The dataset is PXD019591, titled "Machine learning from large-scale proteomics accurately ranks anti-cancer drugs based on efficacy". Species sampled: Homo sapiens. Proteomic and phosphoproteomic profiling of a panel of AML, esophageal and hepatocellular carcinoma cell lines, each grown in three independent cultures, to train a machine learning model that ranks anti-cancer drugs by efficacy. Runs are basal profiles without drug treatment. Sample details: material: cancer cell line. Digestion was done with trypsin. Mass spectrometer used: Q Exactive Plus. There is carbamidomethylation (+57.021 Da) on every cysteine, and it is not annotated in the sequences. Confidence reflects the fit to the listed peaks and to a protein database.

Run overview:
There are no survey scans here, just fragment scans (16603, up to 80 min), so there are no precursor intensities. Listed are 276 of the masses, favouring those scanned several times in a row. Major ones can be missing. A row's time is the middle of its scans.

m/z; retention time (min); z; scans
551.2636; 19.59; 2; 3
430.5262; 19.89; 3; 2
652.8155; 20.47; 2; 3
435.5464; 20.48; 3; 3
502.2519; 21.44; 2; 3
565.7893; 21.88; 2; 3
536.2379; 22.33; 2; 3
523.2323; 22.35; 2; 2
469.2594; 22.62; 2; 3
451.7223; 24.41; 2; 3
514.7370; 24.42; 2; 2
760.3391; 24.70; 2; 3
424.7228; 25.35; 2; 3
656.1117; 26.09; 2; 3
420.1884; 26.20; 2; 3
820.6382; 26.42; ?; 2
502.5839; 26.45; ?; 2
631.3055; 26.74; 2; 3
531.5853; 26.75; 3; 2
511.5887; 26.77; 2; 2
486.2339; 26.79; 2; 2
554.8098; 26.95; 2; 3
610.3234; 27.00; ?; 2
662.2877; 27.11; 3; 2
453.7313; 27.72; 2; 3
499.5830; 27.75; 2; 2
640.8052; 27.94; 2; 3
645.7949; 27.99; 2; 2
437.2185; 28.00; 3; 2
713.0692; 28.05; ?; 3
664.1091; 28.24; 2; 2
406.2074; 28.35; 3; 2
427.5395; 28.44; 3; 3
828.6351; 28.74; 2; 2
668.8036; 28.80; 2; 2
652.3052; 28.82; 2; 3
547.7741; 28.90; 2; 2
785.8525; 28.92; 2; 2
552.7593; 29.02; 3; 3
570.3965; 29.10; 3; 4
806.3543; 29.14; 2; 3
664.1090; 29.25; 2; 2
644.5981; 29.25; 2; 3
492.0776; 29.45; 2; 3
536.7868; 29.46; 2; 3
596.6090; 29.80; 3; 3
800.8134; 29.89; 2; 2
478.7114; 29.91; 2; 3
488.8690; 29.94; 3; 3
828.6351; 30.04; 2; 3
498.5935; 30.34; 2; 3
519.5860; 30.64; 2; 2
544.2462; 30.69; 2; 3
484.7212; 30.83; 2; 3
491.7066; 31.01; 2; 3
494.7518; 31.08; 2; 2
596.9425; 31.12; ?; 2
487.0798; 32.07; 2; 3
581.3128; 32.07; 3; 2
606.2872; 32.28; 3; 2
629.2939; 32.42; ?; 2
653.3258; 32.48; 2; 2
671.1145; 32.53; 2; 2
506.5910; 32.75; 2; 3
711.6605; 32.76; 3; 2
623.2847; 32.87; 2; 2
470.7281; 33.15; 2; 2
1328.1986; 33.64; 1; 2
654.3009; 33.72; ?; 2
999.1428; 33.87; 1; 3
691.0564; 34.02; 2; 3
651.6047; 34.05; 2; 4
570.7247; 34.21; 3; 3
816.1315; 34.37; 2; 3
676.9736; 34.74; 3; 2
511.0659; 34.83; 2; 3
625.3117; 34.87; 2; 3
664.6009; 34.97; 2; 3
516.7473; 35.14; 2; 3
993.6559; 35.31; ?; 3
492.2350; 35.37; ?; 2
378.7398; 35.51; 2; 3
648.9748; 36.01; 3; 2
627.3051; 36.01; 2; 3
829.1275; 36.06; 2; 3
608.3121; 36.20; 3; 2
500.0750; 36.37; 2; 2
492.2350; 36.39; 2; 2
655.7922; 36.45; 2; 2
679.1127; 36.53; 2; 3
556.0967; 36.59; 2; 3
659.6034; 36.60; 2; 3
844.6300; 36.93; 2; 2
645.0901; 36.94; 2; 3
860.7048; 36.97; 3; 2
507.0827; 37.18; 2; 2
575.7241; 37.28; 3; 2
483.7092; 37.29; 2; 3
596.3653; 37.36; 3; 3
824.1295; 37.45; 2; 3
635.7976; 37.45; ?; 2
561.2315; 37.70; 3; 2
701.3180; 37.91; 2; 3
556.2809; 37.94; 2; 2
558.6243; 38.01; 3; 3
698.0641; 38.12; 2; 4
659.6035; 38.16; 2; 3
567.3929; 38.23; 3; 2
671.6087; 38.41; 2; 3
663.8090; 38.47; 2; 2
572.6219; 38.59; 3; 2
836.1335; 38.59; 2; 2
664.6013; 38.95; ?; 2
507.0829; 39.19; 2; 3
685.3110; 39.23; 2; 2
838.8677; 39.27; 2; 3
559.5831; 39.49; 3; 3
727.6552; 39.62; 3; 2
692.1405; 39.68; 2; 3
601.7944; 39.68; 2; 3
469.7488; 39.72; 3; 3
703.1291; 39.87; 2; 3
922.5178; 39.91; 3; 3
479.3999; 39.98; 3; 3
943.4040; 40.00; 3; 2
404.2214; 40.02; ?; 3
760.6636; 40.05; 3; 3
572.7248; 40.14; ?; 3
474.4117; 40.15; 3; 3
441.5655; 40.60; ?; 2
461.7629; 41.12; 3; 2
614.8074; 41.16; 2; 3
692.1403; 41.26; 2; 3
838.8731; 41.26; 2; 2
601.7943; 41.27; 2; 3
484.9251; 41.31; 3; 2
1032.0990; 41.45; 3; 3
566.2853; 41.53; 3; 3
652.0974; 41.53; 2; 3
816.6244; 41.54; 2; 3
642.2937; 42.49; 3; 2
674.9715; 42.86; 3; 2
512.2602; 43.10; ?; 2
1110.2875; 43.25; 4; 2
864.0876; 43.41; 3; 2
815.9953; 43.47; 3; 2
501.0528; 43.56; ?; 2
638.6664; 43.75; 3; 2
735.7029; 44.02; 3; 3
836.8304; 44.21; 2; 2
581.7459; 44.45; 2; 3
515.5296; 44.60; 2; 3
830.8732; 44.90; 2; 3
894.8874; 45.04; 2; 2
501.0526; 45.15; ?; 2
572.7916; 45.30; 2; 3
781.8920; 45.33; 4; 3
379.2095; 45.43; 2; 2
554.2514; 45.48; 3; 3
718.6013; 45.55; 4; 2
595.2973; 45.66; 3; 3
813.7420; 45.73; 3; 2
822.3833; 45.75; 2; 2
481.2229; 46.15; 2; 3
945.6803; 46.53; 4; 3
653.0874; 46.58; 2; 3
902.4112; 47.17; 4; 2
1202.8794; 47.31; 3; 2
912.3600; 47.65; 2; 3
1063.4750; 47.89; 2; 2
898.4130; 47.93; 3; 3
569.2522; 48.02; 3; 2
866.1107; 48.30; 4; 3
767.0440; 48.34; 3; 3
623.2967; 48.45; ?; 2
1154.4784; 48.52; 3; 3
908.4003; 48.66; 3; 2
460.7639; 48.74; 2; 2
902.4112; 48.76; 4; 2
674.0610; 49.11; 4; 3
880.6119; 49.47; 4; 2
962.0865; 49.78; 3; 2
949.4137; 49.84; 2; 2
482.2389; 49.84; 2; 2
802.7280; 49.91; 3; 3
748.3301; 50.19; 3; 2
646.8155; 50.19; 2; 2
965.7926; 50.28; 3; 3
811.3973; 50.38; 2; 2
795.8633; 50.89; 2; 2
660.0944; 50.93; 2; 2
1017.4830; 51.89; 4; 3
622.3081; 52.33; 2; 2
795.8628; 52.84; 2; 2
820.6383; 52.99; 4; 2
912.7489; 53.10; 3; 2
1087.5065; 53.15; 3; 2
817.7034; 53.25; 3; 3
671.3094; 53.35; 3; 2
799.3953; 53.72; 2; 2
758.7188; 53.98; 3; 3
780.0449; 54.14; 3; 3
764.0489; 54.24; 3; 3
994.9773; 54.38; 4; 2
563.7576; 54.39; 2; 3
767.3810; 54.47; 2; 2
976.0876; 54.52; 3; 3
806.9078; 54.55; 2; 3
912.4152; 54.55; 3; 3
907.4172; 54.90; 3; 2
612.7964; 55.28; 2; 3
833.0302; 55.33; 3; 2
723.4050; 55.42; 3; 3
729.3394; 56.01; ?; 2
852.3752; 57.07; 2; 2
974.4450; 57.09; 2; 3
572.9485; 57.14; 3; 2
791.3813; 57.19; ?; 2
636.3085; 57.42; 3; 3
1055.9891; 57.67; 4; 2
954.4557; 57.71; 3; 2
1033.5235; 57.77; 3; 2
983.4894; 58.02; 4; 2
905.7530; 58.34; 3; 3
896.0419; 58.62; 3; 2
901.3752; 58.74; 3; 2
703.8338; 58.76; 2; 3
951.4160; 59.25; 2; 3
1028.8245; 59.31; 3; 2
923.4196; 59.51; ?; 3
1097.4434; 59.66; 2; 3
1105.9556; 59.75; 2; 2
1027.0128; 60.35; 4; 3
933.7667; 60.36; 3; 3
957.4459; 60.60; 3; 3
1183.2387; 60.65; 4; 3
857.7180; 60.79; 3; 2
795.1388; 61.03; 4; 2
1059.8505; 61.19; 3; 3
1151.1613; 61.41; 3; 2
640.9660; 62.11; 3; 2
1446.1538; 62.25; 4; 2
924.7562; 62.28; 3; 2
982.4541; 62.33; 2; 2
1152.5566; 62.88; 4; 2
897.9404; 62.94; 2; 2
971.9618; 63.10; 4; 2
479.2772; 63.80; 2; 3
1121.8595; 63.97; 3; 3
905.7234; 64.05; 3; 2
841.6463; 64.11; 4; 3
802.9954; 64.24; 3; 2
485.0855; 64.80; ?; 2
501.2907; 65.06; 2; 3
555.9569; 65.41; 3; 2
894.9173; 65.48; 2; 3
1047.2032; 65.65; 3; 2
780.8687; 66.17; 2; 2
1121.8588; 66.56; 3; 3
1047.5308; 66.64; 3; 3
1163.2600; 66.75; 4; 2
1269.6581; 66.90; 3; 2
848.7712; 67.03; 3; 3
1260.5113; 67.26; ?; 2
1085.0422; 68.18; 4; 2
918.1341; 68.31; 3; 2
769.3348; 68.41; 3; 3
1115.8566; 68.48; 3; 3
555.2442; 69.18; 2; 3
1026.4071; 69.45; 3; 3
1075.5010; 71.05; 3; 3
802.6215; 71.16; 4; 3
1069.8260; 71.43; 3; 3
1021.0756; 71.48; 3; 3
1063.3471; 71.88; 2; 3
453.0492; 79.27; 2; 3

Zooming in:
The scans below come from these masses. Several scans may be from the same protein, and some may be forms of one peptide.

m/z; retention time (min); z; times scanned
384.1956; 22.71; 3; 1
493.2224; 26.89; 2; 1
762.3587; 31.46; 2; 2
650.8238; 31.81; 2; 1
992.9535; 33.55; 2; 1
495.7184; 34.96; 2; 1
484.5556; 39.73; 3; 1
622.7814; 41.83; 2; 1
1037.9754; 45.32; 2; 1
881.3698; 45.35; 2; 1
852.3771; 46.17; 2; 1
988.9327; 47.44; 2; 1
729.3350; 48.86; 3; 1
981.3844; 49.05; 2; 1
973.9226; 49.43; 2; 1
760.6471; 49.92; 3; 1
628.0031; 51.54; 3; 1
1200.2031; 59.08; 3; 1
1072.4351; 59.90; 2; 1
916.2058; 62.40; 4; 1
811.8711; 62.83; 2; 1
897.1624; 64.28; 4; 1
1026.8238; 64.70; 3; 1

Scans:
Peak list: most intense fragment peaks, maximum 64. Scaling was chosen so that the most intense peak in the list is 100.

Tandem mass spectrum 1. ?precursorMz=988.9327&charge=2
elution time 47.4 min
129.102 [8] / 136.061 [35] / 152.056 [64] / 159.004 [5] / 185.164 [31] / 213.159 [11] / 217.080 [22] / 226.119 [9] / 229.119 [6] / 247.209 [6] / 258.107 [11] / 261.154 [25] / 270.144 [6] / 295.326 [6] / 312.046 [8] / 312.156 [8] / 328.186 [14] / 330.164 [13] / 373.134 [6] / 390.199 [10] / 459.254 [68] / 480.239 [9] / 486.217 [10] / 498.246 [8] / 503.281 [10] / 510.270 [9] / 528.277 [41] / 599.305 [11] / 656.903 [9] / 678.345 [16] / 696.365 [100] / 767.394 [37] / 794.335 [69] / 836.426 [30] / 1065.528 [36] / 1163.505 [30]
Fragment matches:
  261.154 y2
  459.254 y4
  794.335 y7
  213.159 b2
  328.186 b3
  129.102 y1-H2O
  528.277 y5-H3PO4
  599.305 y6-H3PO4
  696.365 y7-H3PO4
  767.394 y8-H3PO4
  1163.505 y11-H3PO4
  498.246 b5-H2O
  185.164 a2
  217.080 int DT
  229.119 int LD
  312.156 int LDT-H2O
  330.164 int LDT
Suggested sequence: VLDTSSLT[Phospho]QSAPAS[Phospho]PTNK [75%] or VLDTSSLTQS[Phospho]APAS[Phospho]PTNK [10%] or VLDTSS[Phospho]LTQSAPAS[Phospho]PTNK [5%]
Localization is not certain.

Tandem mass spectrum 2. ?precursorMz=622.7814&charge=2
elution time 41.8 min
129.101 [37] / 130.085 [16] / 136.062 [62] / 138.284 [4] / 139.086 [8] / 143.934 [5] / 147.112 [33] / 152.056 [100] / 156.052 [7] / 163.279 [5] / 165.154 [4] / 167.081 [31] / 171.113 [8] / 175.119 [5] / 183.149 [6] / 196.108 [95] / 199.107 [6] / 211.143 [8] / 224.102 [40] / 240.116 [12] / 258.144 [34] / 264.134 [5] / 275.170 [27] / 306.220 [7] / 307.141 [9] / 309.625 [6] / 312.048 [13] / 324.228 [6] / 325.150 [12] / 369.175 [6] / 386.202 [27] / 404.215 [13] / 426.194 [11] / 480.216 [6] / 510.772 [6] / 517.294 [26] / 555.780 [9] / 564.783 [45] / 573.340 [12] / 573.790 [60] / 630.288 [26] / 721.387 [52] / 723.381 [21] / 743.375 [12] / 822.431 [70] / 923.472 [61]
Fragment matches:
  147.112 y1
  275.170 y2
  404.215 y3
  517.294 y4
  721.387 y6
  822.431 y7
  923.472 y8
  510.772 y9^2
  129.101 y1-H2O
  130.085 y1-NH3
  258.144 y2-NH3
  386.202 y3-H2O
  224.102 b3-H3PO4
  325.150 b4-H3PO4
  426.194 b5-H3PO4
  630.288 b7-H3PO4
  743.375 b8-H3PO4
  573.790 parent-H3PO4^2
  171.113 int PT-CO
  199.107 int PT
Suggested sequence: GS[Phospho]PTTGFIEQK [99%]

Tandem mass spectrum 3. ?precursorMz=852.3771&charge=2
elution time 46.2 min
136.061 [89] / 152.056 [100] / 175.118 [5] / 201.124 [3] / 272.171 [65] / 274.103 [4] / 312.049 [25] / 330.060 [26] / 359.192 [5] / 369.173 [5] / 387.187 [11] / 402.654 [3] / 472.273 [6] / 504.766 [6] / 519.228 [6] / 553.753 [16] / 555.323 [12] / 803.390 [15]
Fragment matches:
  175.118 y1
  272.171 y2
  201.124 b2
  387.187 b4
  553.753 y9-H3PO4^2
  369.173 b4-H2O
  359.192 a4
  803.390 parent-H3PO4^2
  274.103 int SEG
Suggested sequence: ISEGLPT[Phospho]PTKM[Oxidation]T[Phospho]PR [70%] or ISEGLPTPT[Phospho]KM[Oxidation]T[Phospho]PR [10%] or ISEGLPT[Phospho]PT[Phospho]KM[Oxidation]TPR [5%]
Localization is not certain.

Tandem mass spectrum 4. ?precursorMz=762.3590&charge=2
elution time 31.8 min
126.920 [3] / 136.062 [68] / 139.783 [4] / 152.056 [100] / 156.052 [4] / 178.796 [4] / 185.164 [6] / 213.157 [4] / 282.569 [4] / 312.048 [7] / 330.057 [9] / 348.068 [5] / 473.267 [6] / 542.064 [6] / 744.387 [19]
Fragment matches:
  473.267 y5
  744.387 y8
  213.157 b2
  185.164 a2
Suggested sequence: VLTANS[Phospho]NPSSPSAAK [45%] or VLT[Phospho]ANSNPSSPSAAK [15%]
Localization is not certain.

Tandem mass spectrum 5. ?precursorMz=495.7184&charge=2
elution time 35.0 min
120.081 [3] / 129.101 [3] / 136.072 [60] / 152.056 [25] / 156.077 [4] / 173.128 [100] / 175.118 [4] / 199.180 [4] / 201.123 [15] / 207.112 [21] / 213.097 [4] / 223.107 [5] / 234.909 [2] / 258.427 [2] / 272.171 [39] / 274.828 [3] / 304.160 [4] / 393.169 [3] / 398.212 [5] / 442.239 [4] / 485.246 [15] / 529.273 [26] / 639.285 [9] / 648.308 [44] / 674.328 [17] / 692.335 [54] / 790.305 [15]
Fragment matches:
  175.118 y1
  272.171 y2
  790.305 y6
  201.123 b2
  442.239 y4-H3PO4
  529.273 y5-H3PO4
  692.335 y6-H3PO4
  173.128 a2
Suggested sequence: SLYSTS[Phospho]PR [70%] or SLYST[Phospho]SPR [10%] or SLYS[Phospho]TSPR [5%]
Localization is not certain.

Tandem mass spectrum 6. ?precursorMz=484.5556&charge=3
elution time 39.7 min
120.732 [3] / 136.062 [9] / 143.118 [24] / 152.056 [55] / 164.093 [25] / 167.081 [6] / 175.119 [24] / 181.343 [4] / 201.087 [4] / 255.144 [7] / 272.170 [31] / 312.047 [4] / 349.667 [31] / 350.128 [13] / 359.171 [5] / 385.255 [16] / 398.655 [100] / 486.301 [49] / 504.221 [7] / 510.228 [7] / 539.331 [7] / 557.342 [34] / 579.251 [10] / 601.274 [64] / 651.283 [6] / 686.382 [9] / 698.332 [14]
Fragment matches:
  175.119 y1
  272.170 y2
  385.255 y3
  486.301 y4
  557.342 y5
  686.382 y6
  255.144 y2-NH3
  539.331 y5-H2O
  510.228 b6-H3PO4
Suggested sequence: GS[Phospho]PNTASAEATLPR [60%] or GSPNTAS[Phospho]AEATLPR [20%] or GSPNT[Phospho]ASAEATLPR [15%]
Localization is not certain.

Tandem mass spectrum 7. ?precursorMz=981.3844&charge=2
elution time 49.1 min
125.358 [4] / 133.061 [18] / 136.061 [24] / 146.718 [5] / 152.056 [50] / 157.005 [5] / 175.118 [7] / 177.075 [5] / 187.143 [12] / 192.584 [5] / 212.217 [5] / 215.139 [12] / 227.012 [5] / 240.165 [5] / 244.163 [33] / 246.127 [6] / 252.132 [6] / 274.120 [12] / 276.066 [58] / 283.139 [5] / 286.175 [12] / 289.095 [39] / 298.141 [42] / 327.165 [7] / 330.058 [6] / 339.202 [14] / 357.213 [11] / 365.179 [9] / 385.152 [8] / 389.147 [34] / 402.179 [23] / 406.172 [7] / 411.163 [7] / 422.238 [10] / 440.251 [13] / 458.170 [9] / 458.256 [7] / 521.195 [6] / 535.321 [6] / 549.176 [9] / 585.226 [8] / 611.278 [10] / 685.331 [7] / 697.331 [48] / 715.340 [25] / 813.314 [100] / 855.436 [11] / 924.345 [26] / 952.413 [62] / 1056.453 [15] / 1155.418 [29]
Fragment matches:
  244.163 y2
  411.163 y3
  585.226 y5
  813.314 y7
  276.066 b2
  389.147 b3
  549.176 b4
  715.340 y7-H3PO4
  924.345 y8-NH3
  1155.418 y10-NH3
  402.179 int LCQ
Suggested sequence: DCLCQLCAQPMSSS[Phospho]PK [85%]

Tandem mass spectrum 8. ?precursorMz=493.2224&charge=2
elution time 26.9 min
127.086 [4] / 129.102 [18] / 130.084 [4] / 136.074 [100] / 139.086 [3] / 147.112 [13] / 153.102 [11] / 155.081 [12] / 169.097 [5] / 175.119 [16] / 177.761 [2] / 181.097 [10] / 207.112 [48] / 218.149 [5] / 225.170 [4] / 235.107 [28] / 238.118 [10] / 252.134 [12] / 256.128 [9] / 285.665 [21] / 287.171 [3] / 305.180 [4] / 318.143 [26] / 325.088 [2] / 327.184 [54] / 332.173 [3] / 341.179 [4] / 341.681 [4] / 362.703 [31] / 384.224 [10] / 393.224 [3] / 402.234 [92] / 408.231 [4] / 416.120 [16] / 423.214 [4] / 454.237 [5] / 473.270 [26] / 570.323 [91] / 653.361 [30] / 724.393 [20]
Fragment matches:
  147.112 y1
  218.149 y2
  305.180 y3
  402.234 y4
  473.270 y5
  570.323 y6
  285.665 y6^2
  235.107 b2
  416.120 b3
  129.102 y1-H2O
  130.084 y1-NH3
  287.171 y3-H2O
  384.224 y4-H2O
  653.361 y7-H3PO4
  327.184 y7-H3PO4^2
  724.393 y8-H3PO4
  362.703 y8-H3PO4^2
  318.143 b3-H3PO4
  207.112 a2
  169.097 int PA
  238.118 int APS-H2O
  256.128 int APS
  136.074 Y immonium
Suggested sequence: YAT[Phospho]PAPSAK [99%]

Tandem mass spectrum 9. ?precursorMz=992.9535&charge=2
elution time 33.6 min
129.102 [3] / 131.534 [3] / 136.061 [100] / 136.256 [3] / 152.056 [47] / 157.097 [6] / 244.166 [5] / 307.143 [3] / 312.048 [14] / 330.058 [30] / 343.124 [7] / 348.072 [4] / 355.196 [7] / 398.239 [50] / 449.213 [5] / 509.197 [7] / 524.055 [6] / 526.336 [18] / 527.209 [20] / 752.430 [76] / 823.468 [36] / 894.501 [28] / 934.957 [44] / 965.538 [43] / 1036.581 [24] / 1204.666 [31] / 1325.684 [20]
Fragment matches:
  244.166 y2
  398.239 y4
  526.336 y5
  752.430 y7
  823.468 y8
  894.501 y9
  965.538 y10
  1036.581 y11
  1204.666 y13
  343.124 b4
  527.209 b6
  129.102 y1-H2O
  509.197 b6-H2O
  355.196 int PEK
Suggested sequence: [Gln->pyro-Glu]-QSSGPSSS[Phospho]PAAAAAPEKPGPK [70%] or [Gln->pyro-Glu]-QSSGPSS[Phospho]SPAAAAAPEKPGPK [15%] or [Gln->pyro-Glu]-QSSGPS[Phospho]SSPAAAAAPEKPGPK [10%]
Localization is not certain.

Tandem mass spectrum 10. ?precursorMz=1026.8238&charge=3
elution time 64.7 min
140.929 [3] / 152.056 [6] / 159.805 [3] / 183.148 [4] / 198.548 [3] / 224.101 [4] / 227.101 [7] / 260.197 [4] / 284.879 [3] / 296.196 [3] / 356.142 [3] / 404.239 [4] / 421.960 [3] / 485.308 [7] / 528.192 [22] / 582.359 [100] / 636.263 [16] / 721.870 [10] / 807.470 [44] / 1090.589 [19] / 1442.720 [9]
Fragment matches:
  260.197 y2
  485.308 y4
  582.359 y5
  807.470 y7
  404.239 y7^2
  1090.589 y10
  1442.720 y14-H3PO4
  721.870 y14-H3PO4^2
  296.196 b3-H2O
  227.101 int PE
  528.192 int PEEGD
Suggested sequence: LSLTSDPEEGDPLALGPES[Phospho]PGEPQPPQLK [60%]

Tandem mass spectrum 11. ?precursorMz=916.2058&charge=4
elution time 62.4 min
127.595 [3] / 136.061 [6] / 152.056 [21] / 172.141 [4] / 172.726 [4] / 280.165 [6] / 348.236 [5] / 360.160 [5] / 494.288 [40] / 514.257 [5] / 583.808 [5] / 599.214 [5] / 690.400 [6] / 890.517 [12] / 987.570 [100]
Fragment matches:
  690.400 y6
  890.517 y8
  987.570 y9
  494.288 y9^2
Suggested sequence: TAS[Phospho]PLPLRPDAPVEKS[Phospho]PEETATQVPSLESLTLK [35%] or TAS[Phospho]PLPLRPDAPVEKSPEETAT[Phospho]QVPSLESLTLK [5%] or T[Phospho]AS[Phospho]PLPLRPDAPVEKSPEETATQVPSLESLTLK [5%] or TAS[Phospho]PLPLRPDAPVEKSPEET[Phospho]ATQVPSLESLTLK [5%]
Localization is not certain.

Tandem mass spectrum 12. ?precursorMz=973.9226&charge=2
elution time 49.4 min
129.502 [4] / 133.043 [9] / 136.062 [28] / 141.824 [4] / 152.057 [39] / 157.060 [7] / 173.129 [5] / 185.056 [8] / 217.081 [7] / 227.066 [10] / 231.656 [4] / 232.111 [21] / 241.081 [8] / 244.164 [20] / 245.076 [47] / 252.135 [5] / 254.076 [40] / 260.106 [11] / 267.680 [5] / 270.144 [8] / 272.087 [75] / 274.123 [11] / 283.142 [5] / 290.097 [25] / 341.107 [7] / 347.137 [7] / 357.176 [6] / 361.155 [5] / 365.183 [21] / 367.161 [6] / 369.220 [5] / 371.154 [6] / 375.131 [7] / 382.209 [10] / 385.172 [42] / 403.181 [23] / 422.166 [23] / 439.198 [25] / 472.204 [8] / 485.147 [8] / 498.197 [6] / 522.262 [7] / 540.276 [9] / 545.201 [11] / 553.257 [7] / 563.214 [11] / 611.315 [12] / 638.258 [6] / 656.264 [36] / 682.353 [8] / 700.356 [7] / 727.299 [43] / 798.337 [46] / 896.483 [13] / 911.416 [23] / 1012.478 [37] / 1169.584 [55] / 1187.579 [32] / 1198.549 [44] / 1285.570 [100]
Fragment matches:
  244.164 y2
  498.197 y4
  656.264 y6
  727.299 y7
  798.337 y8
  911.416 y9
  1012.478 y10
  1198.549 y12
  1285.570 y13
  290.097 b3
  403.181 b4
  563.214 b5
  638.258 y6-H2O
  700.356 y8-H3PO4
  522.262 y11-H3PO4^2
  1187.579 y13-H3PO4
  185.056 b2-H2O
  272.087 b3-H2O
  385.172 b4-H2O
  545.201 b5-H2O
  232.111 int CV-CO
  260.106 int CV
  274.123 int LC
  347.137 int CVS
  361.155 int SLC
  133.043 C(cam) immonium
Suggested sequence: DSSLCVSGETLAAGTSS[Phospho]PK [80%] or DSSLCVSGETLAAGTS[Phospho]SPK [20%]
Localization is not certain.

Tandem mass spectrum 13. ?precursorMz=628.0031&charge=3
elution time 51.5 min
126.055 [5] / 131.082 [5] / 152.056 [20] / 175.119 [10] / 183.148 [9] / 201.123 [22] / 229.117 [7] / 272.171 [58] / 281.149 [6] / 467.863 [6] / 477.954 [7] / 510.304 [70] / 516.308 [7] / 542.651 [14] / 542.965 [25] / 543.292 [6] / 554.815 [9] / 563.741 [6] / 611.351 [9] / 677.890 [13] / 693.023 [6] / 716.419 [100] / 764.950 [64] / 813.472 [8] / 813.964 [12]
Fragment matches: nothing assigned
Suggested sequence: unknown

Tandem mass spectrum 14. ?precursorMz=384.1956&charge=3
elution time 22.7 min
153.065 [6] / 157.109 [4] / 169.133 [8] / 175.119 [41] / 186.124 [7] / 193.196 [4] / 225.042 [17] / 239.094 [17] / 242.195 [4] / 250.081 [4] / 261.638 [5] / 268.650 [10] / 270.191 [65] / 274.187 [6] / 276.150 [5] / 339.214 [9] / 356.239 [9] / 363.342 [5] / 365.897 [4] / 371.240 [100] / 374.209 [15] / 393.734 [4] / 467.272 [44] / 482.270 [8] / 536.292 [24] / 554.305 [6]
Fragment matches:
  175.119 y1
  274.187 y2
  371.240 y3
  186.124 y3^2
  270.191 b2
  157.109 y1-H2O
  482.270 y4-NH3
  339.214 b3-H3PO4
  467.272 b4-H3PO4
  554.305 b5-H3PO4
  242.195 a2
Suggested sequence: RIS[Phospho]QSQPVR [85%] or RISQS[Phospho]QPVR [15%]
Localization is not certain.

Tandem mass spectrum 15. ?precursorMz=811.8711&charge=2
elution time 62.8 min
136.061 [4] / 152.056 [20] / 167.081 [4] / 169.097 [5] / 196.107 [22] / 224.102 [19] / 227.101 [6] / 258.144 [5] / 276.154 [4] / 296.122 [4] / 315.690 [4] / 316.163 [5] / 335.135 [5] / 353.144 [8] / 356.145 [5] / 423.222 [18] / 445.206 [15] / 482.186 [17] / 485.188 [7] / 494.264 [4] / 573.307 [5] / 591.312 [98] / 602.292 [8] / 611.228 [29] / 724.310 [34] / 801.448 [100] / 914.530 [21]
Fragment matches:
  276.154 y2
  423.222 y3
  494.264 y4
  591.312 y5
  801.448 y7
  914.530 y8
  258.144 y2-H2O
  573.307 y5-H2O
  224.102 b3-H3PO4
  353.144 b4-H3PO4
  482.186 b5-H3PO4
  611.228 b6-H3PO4
  724.310 b7-H3PO4
  169.097 int PA
  227.101 int PE
  316.163 int PAF
  356.145 int PEE
  445.206 int PAFE
  485.188 int PEEE
Suggested sequence: GS[Phospho]PEEELPLPAFEK [99%]

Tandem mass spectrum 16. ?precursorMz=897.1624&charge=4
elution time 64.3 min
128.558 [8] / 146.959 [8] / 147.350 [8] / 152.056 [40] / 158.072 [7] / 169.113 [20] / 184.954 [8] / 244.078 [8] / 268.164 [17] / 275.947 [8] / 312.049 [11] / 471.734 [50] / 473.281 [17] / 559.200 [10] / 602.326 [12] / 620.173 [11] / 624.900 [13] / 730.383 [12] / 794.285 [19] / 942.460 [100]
Fragment matches:
  473.281 y4
  602.326 y5
  730.383 y6
  942.460 y8
  471.734 y8^2
  268.164 int PAV
Suggested sequence: GPS[Phospho]PLVTMTPAVPAVTPVDEESSDGEPDQEAVQR [30%] or GPSPLVTMT[Phospho]PAVPAVTPVDEESSDGEPDQEAVQR [15%] or GPSPLVTMTPAVPAVT[Phospho]PVDEESSDGEPDQEAVQR [5%]
Localization is not certain.

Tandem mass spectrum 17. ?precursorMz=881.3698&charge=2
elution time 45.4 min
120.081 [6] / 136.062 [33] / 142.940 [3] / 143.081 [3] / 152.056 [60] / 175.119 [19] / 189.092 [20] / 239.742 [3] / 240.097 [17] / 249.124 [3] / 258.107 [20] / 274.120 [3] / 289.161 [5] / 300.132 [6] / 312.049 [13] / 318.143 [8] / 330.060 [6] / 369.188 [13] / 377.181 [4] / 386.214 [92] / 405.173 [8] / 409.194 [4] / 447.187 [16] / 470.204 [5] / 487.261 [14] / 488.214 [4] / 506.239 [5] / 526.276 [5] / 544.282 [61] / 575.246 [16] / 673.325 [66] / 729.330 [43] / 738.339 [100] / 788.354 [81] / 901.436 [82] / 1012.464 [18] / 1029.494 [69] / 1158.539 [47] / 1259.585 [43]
Fragment matches:
  175.119 y1
  289.161 y2
  386.214 y3
  487.261 y4
  544.282 y5
  673.325 y6
  788.354 y7
  901.436 y8
  1029.494 y9
  1158.539 y10
  1259.585 y11
  369.188 y3-NH3
  526.276 y5-H2O
  1012.464 y9-NH3
  738.339 y13-H3PO4^2
  258.107 b3-H3PO4
  405.173 b4-H3PO4
  249.124 int FT
  120.081 F immonium
Suggested sequence: TSS[Phospho]FTEQLDEGTPNR [95%]

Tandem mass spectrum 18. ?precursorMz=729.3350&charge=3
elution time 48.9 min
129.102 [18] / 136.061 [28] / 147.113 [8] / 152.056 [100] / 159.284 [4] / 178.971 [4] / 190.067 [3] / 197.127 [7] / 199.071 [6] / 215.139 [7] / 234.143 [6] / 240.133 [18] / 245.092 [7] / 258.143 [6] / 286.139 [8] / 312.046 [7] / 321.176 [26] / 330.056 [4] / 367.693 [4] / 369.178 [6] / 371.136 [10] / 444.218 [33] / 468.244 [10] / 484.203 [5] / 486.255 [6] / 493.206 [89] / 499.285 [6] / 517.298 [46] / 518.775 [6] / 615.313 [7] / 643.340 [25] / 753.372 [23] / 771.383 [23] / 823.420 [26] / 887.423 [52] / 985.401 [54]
Fragment matches:
  147.113 y1
  234.143 y2
  321.176 y3
  517.298 y5
  985.401 y9
  493.206 y9^2
  258.143 b2
  486.255 b4
  771.383 b7
  129.102 y1-H2O
  499.285 y5-H2O
  643.340 y7-H3PO4
  887.423 y9-H3PO4
  444.218 y9-H3PO4^2
  484.203 y9-H2O^2
  240.133 b2-H2O
  369.178 b3-H2O
  468.244 b4-H2O
  753.372 b7-H2O
  197.127 int PV
  215.139 int LT
  245.092 int PM[Oxidation]
  286.139 int DGL
Suggested sequence: EKEVDGLLTSEPM[Oxidation]GS[Phospho]PVSSK [90%]

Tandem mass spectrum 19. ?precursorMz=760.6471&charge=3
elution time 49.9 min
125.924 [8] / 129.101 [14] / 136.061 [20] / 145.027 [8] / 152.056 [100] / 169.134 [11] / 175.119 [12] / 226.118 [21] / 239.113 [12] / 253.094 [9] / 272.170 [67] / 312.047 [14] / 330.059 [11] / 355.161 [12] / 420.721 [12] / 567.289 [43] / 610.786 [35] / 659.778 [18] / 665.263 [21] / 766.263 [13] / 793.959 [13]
Fragment matches:
  175.119 y1
  272.170 y2
  665.263 y5
  659.778 y11^2
  766.263 b7
  567.289 y5-H3PO4
  610.786 y11-H3PO4^2
  226.118 int PQ
  355.161 int PQE
Suggested sequence: MEDEGGFPVPQENGQPES[Phospho]PR [90%]

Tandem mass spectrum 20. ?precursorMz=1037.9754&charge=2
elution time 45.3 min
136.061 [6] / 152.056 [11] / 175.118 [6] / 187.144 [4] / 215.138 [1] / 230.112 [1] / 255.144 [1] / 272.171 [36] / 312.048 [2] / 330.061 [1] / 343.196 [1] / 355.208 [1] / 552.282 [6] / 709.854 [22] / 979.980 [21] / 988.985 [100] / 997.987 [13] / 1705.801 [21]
Fragment matches:
  175.118 y1
  272.171 y2
  215.138 b2
  343.196 b3
  255.144 y2-NH3
  355.208 y3-H3PO4
  552.282 y9-H3PO4^2
  709.854 y12-H3PO4^2
  1705.801 b15-H3PO4
  187.144 a2
  988.985 parent-H3PO4^2
  230.112 int QT
Suggested sequence: TLQTDSIDSFETQRT[Phospho]PR [85%]

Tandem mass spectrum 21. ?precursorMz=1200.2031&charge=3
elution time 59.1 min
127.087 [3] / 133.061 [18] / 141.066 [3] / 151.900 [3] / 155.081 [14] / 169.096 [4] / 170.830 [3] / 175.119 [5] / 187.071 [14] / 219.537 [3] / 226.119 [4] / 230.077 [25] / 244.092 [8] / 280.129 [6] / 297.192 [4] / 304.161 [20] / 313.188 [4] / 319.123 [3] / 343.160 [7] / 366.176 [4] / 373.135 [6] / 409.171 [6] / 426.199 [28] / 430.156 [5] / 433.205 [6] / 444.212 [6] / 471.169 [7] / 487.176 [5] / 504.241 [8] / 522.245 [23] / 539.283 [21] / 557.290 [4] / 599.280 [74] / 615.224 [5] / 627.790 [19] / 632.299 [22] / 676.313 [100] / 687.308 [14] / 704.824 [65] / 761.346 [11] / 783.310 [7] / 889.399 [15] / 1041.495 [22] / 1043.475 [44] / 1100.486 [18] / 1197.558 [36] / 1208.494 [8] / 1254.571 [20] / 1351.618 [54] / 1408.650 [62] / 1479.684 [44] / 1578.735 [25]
Fragment matches:
  175.119 y1
  304.161 y2
  433.205 y3
  504.241 y4
  632.299 y6
  761.346 y7
  889.399 y9
  1043.475 y11
  522.245 y11^2
  1100.486 y12
  1197.558 y13
  599.280 y13^2
  1254.571 y14
  627.790 y14^2
  1351.618 y15
  676.313 y15^2
  1408.650 y16
  704.824 y16^2
  1479.684 y17
  1578.735 y18
  280.129 b3-H3PO4
  1041.495 b10-H3PO4
  1208.494 b11-H2O
  127.087 int GP-CO
  155.081 int GP
  169.096 int PA
  187.071 int EG
  226.119 int GPA
  230.077 int ND
  313.188 int PSK
  343.160 int NDL
  366.176 int PGPGG
  471.169 int PDEE
Suggested sequence: [Acetyl]-AS[Phospho]PSKGNDLFSPDEEGPAVVAGPGPGPGGAEGAAEER [70%] or [Acetyl]-ASPS[Phospho]KGNDLFSPDEEGPAVVAGPGPGPGGAEGAAEER [15%] or [Acetyl]-ASPSKGNDLFS[Phospho]PDEEGPAVVAGPGPGPGGAEGAAEER [5%]
Localization is not certain.

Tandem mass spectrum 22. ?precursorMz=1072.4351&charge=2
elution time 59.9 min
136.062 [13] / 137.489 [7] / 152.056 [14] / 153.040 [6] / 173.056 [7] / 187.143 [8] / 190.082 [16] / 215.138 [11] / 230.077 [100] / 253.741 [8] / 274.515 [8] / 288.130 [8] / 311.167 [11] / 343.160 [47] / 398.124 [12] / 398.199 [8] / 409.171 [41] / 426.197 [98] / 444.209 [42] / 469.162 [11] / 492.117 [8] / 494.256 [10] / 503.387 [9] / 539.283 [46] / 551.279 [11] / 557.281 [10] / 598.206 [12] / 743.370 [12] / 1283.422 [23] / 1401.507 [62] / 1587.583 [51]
Fragment matches:
  190.082 y2
  398.124 y4
  469.162 y5
  598.206 y6
  1401.507 y13
  1587.583 y14
  230.077 b2
  343.160 b3
  444.209 b4
  743.370 b6
  173.056 y2-NH3
  1283.422 y12-NH3
  426.197 b4-H2O
  539.283 b5-H2O
  187.143 int LT-CO
  215.138 int LT
Suggested sequence: DNLTLWTSDQQDEEAGEGN with a sodium ion in place of a proton (+21.982 Da) (unlocalised) [90%]

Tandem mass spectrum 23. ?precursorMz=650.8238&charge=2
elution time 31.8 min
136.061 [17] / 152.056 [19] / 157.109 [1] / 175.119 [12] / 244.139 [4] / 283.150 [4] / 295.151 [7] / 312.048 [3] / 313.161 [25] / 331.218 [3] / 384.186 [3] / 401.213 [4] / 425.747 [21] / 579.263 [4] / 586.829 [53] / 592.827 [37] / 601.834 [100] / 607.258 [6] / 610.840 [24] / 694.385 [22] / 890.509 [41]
Fragment matches:
  175.119 y1
  401.213 y3
  694.385 y6
  890.509 y8
  244.139 b2
  607.258 b5
  157.109 y1-H2O
  384.186 y3-NH3
  313.161 b3-H3PO4
  579.263 a5
  601.834 parent-H3PO4^2
Suggested sequence: RSS[Phospho]PVPPVPER [98%]

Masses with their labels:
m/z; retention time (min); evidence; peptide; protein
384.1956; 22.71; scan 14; RIS[Phospho]QSQPVR (site uncertain); UBR5
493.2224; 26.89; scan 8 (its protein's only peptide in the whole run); YAT[Phospho]PAPSAK; CRMP1 (rests on one peptide)
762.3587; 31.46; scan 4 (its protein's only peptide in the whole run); VLTANS[Phospho]NPSSPSAAK (only a guess); MRGBP, if the peptide is right (rests on one peptide)
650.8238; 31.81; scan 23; RSS[Phospho]PVPPVPER; FAM83H
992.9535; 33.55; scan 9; [Gln->pyro-Glu]-QSSGPSSS[Phospho]PAAAAAPEKPGPK (site uncertain); CLIP2
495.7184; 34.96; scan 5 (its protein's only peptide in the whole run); SLYSTS[Phospho]PR (site uncertain); GRIP1 (rests on one peptide)
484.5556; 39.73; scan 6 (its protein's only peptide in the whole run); GS[Phospho]PNTASAEATLPR (site uncertain); BRAT1 (rests on one peptide)
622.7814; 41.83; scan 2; GS[Phospho]PTTGFIEQK; FAM83H
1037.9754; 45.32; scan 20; TLQTDSIDSFETQRT[Phospho]PR; RB1
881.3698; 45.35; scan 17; TSS[Phospho]FTEQLDEGTPNR; GOLGA4
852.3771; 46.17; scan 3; ISEGLPT[Phospho]PTKM[Oxidation]T[Phospho]PR (site uncertain); RB1
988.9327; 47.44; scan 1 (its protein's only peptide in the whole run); VLDTSSLT[Phospho]QSAPAS[Phospho]PTNK (site uncertain); RPTOR (rests on one peptide)
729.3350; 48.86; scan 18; EKEVDGLLTSEPM[Oxidation]GS[Phospho]PVSSK; ATXN2L
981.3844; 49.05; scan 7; DCLCQLCAQPMSSS[Phospho]PK; ABLIM1
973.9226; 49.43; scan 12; DSSLCVSGETLAAGTSS[Phospho]PK (site uncertain); TMF1
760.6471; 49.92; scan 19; MEDEGGFPVPQENGQPES[Phospho]PR; FAM83H
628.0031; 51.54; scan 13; not assigned; -
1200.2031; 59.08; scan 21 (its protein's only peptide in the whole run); [Acetyl]-AS[Phospho]PSKGNDLFSPDEEGPAVVAGPGPGPGGAEGAAEER (site uncertain); MSX2 (rests on one peptide)
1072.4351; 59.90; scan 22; DNLTLWTSDQQDEEAGEGN and a sodium ion in place of a proton (+21.982 Da), position not fixed by the fragments; YWHAH
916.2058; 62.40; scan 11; TAS[Phospho]PLPLRPDAPVEKS[Phospho]PEETATQVPSLESLTLK (only a guess); CHD8, if the peptide is right
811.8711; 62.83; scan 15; GS[Phospho]PEEELPLPAFEK; TJAP1
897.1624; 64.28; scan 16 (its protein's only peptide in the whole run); GPS[Phospho]PLVTMTPAVPAVTPVDEESSDGEPDQEAVQR (only a guess); SIK3, if the peptide is right (rests on one peptide)
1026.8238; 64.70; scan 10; LSLTSDPEEGDPLALGPES[Phospho]PGEPQPPQLK (uncertain); FKBP15, if the peptide is right

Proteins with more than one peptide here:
- Scans 2, 19 and 23: 3 peptides of Protein FAM83H (FAM83H, Q6ZRV2). These scans cover residues 891-901, 923-933 and 981-1000 of its 1179 residues.
- Scans 3 and 20: 2 peptides of Retinoblastoma-associated protein (RB1, P06400). These scans cover residues 342-358 and 815-828 of its 928 residues.